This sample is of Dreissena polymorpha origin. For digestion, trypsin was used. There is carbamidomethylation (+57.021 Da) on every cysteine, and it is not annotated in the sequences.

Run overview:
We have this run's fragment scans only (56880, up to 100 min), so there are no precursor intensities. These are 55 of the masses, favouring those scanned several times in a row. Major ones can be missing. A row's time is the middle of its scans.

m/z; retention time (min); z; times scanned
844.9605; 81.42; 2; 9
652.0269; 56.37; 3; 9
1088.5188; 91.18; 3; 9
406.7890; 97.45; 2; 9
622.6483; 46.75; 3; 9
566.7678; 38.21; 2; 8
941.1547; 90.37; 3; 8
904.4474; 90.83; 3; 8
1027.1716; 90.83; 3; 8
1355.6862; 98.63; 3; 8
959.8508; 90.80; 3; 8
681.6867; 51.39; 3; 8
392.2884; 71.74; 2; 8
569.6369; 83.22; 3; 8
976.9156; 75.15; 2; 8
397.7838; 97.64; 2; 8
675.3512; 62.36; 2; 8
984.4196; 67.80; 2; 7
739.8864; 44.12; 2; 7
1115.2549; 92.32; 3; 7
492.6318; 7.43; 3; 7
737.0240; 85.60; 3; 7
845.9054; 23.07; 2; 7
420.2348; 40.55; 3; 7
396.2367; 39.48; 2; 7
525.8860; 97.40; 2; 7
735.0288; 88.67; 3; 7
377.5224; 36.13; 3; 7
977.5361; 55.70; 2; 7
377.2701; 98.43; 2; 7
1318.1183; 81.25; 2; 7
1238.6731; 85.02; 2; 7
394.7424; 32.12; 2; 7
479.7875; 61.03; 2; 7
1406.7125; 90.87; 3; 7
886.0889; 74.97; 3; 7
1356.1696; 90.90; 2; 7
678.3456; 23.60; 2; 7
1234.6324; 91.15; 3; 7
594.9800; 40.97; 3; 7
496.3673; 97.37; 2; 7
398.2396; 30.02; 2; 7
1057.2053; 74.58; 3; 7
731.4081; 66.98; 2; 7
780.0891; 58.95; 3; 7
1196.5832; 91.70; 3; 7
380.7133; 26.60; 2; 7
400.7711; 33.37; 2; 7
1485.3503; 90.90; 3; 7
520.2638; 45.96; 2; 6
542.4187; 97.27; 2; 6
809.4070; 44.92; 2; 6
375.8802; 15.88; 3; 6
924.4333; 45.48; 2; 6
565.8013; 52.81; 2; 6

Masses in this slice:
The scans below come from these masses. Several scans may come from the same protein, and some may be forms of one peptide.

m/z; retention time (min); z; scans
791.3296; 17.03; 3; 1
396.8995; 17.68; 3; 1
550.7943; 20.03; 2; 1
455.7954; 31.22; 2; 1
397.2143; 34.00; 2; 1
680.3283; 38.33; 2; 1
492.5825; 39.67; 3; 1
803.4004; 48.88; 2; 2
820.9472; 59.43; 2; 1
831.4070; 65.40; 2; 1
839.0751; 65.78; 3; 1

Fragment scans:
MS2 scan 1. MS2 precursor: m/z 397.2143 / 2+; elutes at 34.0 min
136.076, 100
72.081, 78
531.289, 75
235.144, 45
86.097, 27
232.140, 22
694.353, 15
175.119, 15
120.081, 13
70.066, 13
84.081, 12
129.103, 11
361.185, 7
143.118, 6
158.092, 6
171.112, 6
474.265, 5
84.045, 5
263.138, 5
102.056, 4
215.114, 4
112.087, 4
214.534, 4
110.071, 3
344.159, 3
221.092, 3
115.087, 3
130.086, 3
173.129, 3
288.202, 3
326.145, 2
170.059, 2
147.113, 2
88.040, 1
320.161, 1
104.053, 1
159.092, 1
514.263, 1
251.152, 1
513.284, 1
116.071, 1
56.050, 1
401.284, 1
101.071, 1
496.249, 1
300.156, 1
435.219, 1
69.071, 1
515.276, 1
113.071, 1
Peak identities: 136.076 imm. Y; 72.081 imm. V; 531.289 y_5+; 235.144 a_2+; 86.097 imm. L/I; 232.140 y_2+; 694.353 y_6+; 175.119 y_1+; 361.185 y_3+; 143.118 int(GL-CO); 158.092 y_1-NH3+; 171.112 int(GL); 474.265 y_4+; 84.045 imm. E-H2O; 263.138 b_2+; 102.056 imm. E; 215.114 y_2-NH3+; 112.087 imm. R-NH3; 344.159 y_3-NH3+; 221.092 int(YG); 320.161 b_3+; 514.263 y_5-NH3+; 513.284 y_5-H2O+; 300.156 int(GLE)
Peptide candidates:
- VYGLEGR, 99%

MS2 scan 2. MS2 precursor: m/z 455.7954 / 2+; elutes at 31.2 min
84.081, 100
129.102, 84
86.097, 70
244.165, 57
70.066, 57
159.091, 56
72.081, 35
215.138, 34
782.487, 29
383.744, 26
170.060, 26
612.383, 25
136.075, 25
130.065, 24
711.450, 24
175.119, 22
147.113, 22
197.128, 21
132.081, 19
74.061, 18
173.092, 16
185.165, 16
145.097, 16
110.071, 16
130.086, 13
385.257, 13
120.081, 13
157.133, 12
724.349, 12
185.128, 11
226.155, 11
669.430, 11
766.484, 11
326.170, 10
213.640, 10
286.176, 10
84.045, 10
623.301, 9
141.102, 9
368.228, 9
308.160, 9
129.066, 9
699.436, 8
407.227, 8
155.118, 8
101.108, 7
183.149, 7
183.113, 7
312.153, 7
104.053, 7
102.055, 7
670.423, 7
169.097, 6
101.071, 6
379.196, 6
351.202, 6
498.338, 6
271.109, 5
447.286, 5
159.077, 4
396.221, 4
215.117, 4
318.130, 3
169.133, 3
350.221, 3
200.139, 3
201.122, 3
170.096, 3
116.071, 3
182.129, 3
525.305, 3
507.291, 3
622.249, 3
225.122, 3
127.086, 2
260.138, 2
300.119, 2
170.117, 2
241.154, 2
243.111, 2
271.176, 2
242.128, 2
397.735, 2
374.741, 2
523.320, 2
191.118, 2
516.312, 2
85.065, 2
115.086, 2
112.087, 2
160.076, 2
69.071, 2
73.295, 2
Peak identities: 84.081 imm. K-NH3; 86.097 imm. L/I; 70.066 imm. P; 72.081 imm. V; 782.487 y_7+; 612.383 y_5+; 711.450 y_6+; 175.119 y_1+; 385.257 y_3+; 368.228 y_3-NH3+; 101.108 a_1+; 183.113 b_2-NH3+; 498.338 y_4+; 447.286 precursor-NH3++; 396.221 b_4-NH3+; 200.139 b_2+; 182.129 b_2-H2O+; 271.176 y_2-NH3+; 112.087 imm. R-NH3
Peptide candidates:
- KAVNLPLR, 95%

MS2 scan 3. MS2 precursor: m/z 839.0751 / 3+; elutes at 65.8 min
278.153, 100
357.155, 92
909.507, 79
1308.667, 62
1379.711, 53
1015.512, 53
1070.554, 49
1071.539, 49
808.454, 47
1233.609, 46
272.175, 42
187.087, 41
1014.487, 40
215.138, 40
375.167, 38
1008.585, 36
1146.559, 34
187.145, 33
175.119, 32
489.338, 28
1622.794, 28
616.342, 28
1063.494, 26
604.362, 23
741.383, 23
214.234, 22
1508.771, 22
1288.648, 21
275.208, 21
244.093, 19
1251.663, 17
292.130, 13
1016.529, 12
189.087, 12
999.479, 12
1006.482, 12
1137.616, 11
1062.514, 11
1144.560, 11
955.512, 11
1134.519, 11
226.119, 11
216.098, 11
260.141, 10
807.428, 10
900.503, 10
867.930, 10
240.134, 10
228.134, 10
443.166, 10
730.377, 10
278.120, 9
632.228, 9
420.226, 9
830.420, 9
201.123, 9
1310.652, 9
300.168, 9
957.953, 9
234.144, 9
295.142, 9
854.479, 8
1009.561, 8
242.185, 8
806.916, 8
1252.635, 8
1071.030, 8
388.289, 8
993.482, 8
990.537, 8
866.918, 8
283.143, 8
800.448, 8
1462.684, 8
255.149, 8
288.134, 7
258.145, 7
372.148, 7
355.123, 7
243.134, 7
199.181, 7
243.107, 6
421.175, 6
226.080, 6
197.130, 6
Peak identities: 357.155 b_3-H2O+; 909.507 y_8+; 1308.667 y_12+; 1379.711 y_13+; 808.454 y_7+; 1014.487 y_19++; 375.167 b_3+; 1008.585 y_9+; 489.338 y_4+; 1622.794 y_15+; 604.362 y_5+; 1508.771 y_14+; 275.208 y_2+; 1251.663 y_11+; 189.087 b_2+; 1137.616 y_10+; 1062.514 y_20-NH3++; 240.134 int(VTG-H2O); 228.134 int(LGG); 1071.030 y_20++; 388.289 y_3+; 866.918 y_16-H2O++; 258.145 int(VTG); 372.148 int(QNE); 243.107 int(AGN); 421.175 int(TGFD)
Peptide candidates:
- STWLGGYQNEAGNEVTGFDTLKK, 99%

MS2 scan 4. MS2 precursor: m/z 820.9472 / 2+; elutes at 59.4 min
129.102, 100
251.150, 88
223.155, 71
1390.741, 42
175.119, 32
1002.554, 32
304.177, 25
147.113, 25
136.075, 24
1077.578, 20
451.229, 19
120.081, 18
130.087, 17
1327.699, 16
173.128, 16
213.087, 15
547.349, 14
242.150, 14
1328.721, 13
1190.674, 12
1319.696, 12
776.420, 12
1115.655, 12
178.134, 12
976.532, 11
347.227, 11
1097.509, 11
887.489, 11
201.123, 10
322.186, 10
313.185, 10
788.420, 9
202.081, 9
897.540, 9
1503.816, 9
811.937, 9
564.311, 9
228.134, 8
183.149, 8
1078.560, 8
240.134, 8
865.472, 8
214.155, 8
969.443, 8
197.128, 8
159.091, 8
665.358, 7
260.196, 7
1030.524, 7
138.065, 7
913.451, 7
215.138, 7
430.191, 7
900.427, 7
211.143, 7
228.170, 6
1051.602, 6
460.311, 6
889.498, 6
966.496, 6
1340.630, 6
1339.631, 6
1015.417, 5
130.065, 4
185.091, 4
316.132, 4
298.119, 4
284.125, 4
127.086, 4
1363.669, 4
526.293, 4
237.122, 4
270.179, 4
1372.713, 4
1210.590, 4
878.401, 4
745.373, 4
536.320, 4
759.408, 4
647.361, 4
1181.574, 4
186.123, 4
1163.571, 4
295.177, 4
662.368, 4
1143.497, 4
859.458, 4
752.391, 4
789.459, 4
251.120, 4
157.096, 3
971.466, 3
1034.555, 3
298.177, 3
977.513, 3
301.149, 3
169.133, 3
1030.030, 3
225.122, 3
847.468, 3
Peak identities: 129.102 y_1-H2O+; 251.150 b_2+; 223.155 a_2+; 1390.741 y_13+; 304.177 b_3-H2O+; 147.113 y_1+; 1077.578 y_10+; 451.229 b_4+; 130.087 y_1-NH3+; 173.128 int(SI-CO); 547.349 y_5+; 1190.674 y_11+; 1319.696 y_12+; 776.420 y_7+; 976.532 y_9+; 347.227 y_3+; 201.123 int(SI); 322.186 b_3+; 1503.816 y_14+; 811.937 precursor-H2O++; 564.311 b_5+; 228.134 int(IN); 865.472 b_8+; 197.128 int(LT-H2O); 665.358 b_6+; 260.196 y_2+; 215.138 int(LT); 430.191 int(SIND); 460.311 y_4+; 889.498 y_8+; 1363.669 b_13-H2O+; 1372.713 y_13-H2O+; 536.320 a_5+; 1181.574 b_11+; 1163.571 b_11-H2O+; 662.368 y_6+; 752.391 b_7+; 847.468 b_8-H2O+
Peptide candidates:
- HLAELTSINDSLSIK, 99%

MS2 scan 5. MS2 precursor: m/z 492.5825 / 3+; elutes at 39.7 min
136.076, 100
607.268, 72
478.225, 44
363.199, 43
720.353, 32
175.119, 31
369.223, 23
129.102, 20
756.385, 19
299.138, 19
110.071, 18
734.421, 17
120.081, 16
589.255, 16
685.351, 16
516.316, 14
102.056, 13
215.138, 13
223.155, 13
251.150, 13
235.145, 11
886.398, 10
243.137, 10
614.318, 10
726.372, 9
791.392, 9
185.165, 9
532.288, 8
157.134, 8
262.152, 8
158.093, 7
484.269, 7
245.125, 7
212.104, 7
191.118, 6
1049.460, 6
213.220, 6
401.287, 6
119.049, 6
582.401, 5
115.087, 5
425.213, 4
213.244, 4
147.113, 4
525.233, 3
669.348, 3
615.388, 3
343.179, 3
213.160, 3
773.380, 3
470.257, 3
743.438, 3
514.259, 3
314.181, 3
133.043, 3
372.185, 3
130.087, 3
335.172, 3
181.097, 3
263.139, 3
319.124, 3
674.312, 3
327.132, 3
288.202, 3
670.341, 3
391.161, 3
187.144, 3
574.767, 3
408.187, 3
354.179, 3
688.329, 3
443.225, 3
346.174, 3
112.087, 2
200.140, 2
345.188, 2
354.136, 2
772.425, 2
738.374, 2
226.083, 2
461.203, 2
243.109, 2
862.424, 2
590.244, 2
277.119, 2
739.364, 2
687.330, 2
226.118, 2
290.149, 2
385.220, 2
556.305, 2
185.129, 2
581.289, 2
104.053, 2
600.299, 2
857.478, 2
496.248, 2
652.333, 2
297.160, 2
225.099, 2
Peak identities: 607.268 y_5+; 478.225 y_4+; 363.199 y_3+; 720.353 y_6+; 175.119 y_1+; 756.385 b_7+; 589.255 y_5-H2O+; 685.351 b_6+; 102.056 imm. E; 243.137 b_4++; 614.318 b_5+; 791.392 y_7+; 157.134 int(AL-CO); 262.152 y_2+; 158.093 y_1-NH3+; 245.125 y_2-NH3+; 343.179 b_6++; 773.380 y_7-H2O+; 372.185 b_3+; 354.179 b_3-H2O+; 346.174 y_3-NH3+; 112.087 imm. R-NH3; 345.188 y_3-H2O+; 738.374 b_7-H2O+; 461.203 y_4-NH3+; 862.424 y_8+; 590.244 y_5-NH3+; 739.364 b_7-NH3+; 226.118 b_2-NH3+; 185.129 int(AL)
Peptide candidates:
- NKELEAALEDTSR, 98%

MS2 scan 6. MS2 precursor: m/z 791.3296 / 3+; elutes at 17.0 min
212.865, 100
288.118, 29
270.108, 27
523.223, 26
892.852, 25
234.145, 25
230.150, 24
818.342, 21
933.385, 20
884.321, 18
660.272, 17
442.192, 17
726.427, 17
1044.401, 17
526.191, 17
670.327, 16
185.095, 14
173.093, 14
Peak identities: 288.118 b_3+; 270.108 b_3-H2O+; 523.223 y_4+; 892.852 y_15++; 234.145 y_2+; 230.150 int(TK); 818.342 y_7+; 933.385 y_8+; 884.321 y_15-NH3++; 660.272 y_5+; 442.192 b_5-H2O+; 1044.401 y_9-NH3+; 173.093 b_2+
Peptide candidates:
- ATDATKPSYTDCQDGTHCESK, 90%

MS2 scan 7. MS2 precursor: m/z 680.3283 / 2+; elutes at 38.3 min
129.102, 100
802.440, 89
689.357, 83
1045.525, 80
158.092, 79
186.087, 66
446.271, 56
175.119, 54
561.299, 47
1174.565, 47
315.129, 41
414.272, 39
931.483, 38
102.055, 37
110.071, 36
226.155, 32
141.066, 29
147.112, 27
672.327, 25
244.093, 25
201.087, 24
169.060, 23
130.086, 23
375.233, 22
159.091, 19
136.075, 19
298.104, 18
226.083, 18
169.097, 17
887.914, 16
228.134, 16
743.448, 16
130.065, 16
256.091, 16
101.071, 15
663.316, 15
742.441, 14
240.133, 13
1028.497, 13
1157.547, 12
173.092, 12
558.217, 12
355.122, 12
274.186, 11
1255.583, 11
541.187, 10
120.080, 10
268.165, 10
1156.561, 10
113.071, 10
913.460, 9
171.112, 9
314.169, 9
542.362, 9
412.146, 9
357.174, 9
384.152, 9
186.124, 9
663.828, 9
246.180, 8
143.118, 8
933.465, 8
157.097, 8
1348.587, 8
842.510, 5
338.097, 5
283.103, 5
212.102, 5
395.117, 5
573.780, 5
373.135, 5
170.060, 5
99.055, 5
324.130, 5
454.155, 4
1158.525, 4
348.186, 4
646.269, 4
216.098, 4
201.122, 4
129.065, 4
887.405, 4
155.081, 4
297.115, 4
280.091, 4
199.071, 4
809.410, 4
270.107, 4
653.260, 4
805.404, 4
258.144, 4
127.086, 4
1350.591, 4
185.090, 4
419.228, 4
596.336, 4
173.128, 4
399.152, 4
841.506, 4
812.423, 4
Peak identities: 802.440 y_7+; 689.357 y_6+; 1045.525 y_9+; 158.092 a_2+; 186.087 b_2+; 446.271 y_4+; 175.119 y_1+; 561.299 y_5+; 1174.565 y_10+; 315.129 b_3+; 931.483 y_8+; 102.055 imm. E; 672.327 y_6-NH3+; 244.093 int(EN); 201.087 int(AE); 169.060 b_2-NH3+; 375.233 y_3+; 298.104 b_3-NH3+; 226.083 int(EN-H2O); 101.071 imm. Q; 1028.497 y_9-NH3+; 1157.547 y_10-NH3+; 173.092 int(AT); 558.217 b_5+; 355.122 int(ENE-H2O); 274.186 y_2+; 541.187 b_5-NH3+; 1156.561 y_10-H2O+; 412.146 b_4-NH3+; 357.174 int(NEL); 373.135 int(ENE); 216.098 int(EN-CO); 201.122 int(TV); 155.081 int(AT-H2O); 297.115 b_3-H2O+; 173.128 int(TV-CO)
Peptide candidates:
- NAENELQDATVR, 99%

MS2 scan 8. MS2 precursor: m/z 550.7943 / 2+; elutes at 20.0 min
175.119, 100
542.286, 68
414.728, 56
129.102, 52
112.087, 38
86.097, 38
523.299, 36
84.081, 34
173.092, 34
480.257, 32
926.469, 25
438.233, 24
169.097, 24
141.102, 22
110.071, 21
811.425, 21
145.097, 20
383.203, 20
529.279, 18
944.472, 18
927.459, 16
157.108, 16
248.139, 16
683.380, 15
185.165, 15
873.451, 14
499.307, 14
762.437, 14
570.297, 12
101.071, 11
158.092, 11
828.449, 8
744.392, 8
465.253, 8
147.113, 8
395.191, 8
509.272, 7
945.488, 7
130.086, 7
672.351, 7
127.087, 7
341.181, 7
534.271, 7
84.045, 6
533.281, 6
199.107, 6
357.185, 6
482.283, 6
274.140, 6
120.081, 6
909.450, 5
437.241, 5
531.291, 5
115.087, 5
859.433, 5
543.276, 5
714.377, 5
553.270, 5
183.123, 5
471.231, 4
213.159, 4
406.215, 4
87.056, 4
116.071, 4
Peak identities: 175.119 y_1+; 542.286 precursor-NH3++; 112.087 imm. R-NH3; 86.097 imm. L/I; 926.469 b_8+; 944.472 y_8+; 927.459 y_8-NH3+; 157.108 y_1-H2O+; 683.380 b_6+; 873.451 y_7+; 570.297 b_5+; 101.071 imm. Q; 158.092 y_1-NH3+; 744.392 y_6+; 84.045 imm. E-H2O; 357.185 b_3+; 909.450 b_8-NH3+; 531.291 y_4+; 553.270 b_5-NH3+; 471.231 b_4+; 87.056 imm. N
Peptide candidates:
- RAENVLQDR, 99%

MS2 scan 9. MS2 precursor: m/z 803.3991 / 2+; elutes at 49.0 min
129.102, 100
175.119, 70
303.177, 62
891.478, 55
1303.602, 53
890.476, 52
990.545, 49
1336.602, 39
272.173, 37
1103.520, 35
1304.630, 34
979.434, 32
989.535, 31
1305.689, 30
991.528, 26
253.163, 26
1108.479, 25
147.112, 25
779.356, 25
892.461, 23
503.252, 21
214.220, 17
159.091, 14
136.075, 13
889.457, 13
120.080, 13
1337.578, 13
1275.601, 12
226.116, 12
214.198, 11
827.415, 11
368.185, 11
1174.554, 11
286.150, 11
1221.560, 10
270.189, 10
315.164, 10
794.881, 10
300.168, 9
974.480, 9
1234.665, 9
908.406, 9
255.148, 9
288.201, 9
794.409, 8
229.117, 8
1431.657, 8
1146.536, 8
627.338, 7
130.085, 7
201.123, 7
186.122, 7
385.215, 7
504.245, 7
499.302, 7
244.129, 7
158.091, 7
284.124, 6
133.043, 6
Peak identities: 175.119 y_1+; 303.177 y_2+; 1303.602 b_11+; 1336.602 y_11+; 1103.520 b_9+; 979.434 y_8+; 253.163 b_2-NH3+; 1108.479 y_9+; 779.356 y_6+; 503.252 y_4+; 120.080 imm. F; 1275.601 a_11+; 827.415 b_7+; 368.185 b_3-NH3+; 1174.554 b_10+; 286.150 y_2-NH3+; 1221.560 y_10+; 270.189 b_2+; 794.881 precursor-NH3++; 974.480 b_8+; 908.406 y_7+; 229.117 int(DL); 1431.657 b_12+; 627.338 b_5+; 201.123 int(DL-CO); 385.215 b_3+; 158.091 y_1-NH3+
Peptide candidates:
- IRDLEAEFEAEQR, 99%

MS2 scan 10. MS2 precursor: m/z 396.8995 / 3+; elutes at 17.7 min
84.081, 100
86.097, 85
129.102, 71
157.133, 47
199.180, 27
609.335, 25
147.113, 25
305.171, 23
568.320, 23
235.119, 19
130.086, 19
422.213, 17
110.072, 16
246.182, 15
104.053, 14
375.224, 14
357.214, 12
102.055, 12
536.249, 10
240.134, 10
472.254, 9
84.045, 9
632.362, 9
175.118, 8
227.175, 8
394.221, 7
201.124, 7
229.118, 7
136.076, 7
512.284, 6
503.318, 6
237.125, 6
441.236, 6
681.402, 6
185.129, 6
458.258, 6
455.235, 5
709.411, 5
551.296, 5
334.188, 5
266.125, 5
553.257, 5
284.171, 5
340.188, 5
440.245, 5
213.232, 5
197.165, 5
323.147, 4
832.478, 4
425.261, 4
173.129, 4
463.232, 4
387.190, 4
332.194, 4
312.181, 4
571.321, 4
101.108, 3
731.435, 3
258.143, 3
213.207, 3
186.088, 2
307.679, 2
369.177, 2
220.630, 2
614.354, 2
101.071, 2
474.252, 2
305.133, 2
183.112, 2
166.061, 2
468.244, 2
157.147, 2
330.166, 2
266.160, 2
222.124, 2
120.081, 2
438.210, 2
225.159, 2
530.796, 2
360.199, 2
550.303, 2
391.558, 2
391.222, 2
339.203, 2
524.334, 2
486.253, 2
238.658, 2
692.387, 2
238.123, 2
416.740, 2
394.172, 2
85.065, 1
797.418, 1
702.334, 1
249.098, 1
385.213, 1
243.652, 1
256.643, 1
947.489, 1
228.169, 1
Peak identities: 84.081 imm. K-NH3; 86.097 imm. L/I; 129.102 y_1-H2O+; 147.113 y_1+; 130.086 y_1-NH3+; 246.182 y_2+; 375.224 y_3+; 357.214 b_3+; 102.055 imm. E; 472.254 b_8++; 84.045 imm. E-H2O; 632.362 y_5+; 503.318 y_4+; 441.236 b_4-NH3+; 458.258 b_4+; 340.188 b_3-NH3+; 440.245 b_4-H2O+; 832.478 y_7+; 387.190 int(EKE); 101.108 a_1+; 731.435 y_6+; 307.679 y_5-H2O++; 369.177 int(EKE-H2O); 220.630 b_4-H2O++; 614.354 y_5-H2O+; 474.252 y_8++; 330.166 int(LDT); 225.159 b_2-NH3+; 530.796 y_9++; 391.558 precursor-NH3+++ isotope; 391.222 precursor-NH3+++; 339.203 b_3-H2O+; 486.253 int(VEKE); 416.740 y_7++; 243.652 y_4-NH3++; 947.489 y_8+; 228.169 y_2-H2O+
Peptide candidates:
- KLDTVEKEVK, 99%

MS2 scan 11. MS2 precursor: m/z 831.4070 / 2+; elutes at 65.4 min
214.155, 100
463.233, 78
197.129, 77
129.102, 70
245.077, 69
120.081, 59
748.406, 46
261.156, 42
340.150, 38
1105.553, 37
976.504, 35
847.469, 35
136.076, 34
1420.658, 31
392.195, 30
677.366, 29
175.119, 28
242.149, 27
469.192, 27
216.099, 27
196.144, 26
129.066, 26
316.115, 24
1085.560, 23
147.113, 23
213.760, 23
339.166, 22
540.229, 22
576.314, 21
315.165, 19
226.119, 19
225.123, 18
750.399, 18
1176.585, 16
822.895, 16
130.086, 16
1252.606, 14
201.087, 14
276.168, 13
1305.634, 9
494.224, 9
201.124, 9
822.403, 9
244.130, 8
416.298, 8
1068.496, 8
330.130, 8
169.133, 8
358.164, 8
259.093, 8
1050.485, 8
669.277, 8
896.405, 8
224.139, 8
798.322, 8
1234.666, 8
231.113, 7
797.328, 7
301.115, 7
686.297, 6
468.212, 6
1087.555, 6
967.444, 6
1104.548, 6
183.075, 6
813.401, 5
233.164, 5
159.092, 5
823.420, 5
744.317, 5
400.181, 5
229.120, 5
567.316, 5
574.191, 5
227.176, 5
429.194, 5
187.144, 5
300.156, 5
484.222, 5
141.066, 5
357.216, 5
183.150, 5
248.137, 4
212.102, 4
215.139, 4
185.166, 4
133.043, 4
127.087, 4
Peak identities: 214.155 a_2+; 463.233 y_4+; 197.129 int(TI-H2O); 129.102 y_1-H2O+; 245.077 int(DE); 748.406 y_7+; 261.156 y_2+; 340.150 b_3-NH3+; 1105.553 y_10+; 976.504 y_9+; 847.469 y_8+; 1420.658 y_13+; 392.195 y_3+; 677.366 y_6+; 242.149 b_2+; 469.192 b_4-NH3+; 316.115 int(DEA); 147.113 y_1+; 339.166 b_3-H2O+; 540.229 b_5-NH3+; 576.314 y_5+; 225.123 b_2-NH3+; 1176.585 y_11+; 822.895 precursor-NH3++; 130.086 y_1-NH3+; 1252.606 b_12-H2O+; 201.087 int(EA); 1305.634 y_12+; 822.403 precursor-H2O++; 244.130 y_2-NH3+; 1068.496 b_10-H2O+; 330.130 int(EAE); 259.093 int(EE); 669.277 b_6-NH3+; 896.405 b_8-H2O+; 224.139 b_2-H2O+; 798.322 b_7-NH3+; 797.328 b_7-H2O+; 686.297 b_6+; 468.212 b_4-H2O+; 1087.555 y_10-H2O+; 967.444 b_9-H2O+; 183.075 int(EA-H2O); 429.194 int(IDEA); 187.144 int(TI-CO); 300.156 int(EVA); 215.139 int(TI)
Peptide candidates:
- QIDEAEEVATIAMNK, 99%

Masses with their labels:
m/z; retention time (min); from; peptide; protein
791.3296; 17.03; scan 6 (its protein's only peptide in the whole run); ATDATKPSYTDCQDGTHCESK; Uncharacterized protein (A0A9D4S4E1) (rests on one peptide)
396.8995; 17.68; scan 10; KLDTVEKEVK; Oligomycin sensitivity conferral protein (A0A9D4HQM4)
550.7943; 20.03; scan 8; RAENVLQDR; Tyrosine-protein phosphatase non-receptor type 13 (A0A9D4I5G4)
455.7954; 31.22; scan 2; KAVNLPLR; Oligomycin sensitivity conferral protein (A0A9D4HQM4)
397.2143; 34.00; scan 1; VYGLEGR; Oligomycin sensitivity conferral protein (A0A9D4HQM4)
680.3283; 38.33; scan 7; NAENELQDATVR; Paramyosin (A0A9D4QQI0)
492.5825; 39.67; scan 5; NKELEAALEDTSR; Paramyosin (A0A9D4QQI0)
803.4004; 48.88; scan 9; IRDLEAEFEAEQR; Paramyosin (A0A9D4QQI0)
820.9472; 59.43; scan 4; HLAELTSINDSLSIK; Paramyosin (A0A9D4QQI0)
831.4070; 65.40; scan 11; QIDEAEEVATIAMNK; Paramyosin (A0A9D4QQI0)
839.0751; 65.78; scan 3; STWLGGYQNEAGNEVTGFDTLKK; Methyltransferase type 11 domain-containing protein (A0A9D4R9N1)

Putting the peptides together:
- Scans 1, 2 and 10: 3 peptides of Oligomycin sensitivity conferral protein (DPMN_053814, A0A9D4HQM4). These scans cover residues 22-36 and 50-59 of its 81 residues.
- Scans 4, 5, 7, 9 and 11: 5 peptides of Paramyosin (DPMN_112278, A0A9D4QQI0). These scans cover residues 573-585, 624-635, 742-754, 783-797 and 804-818 of its 868 residues.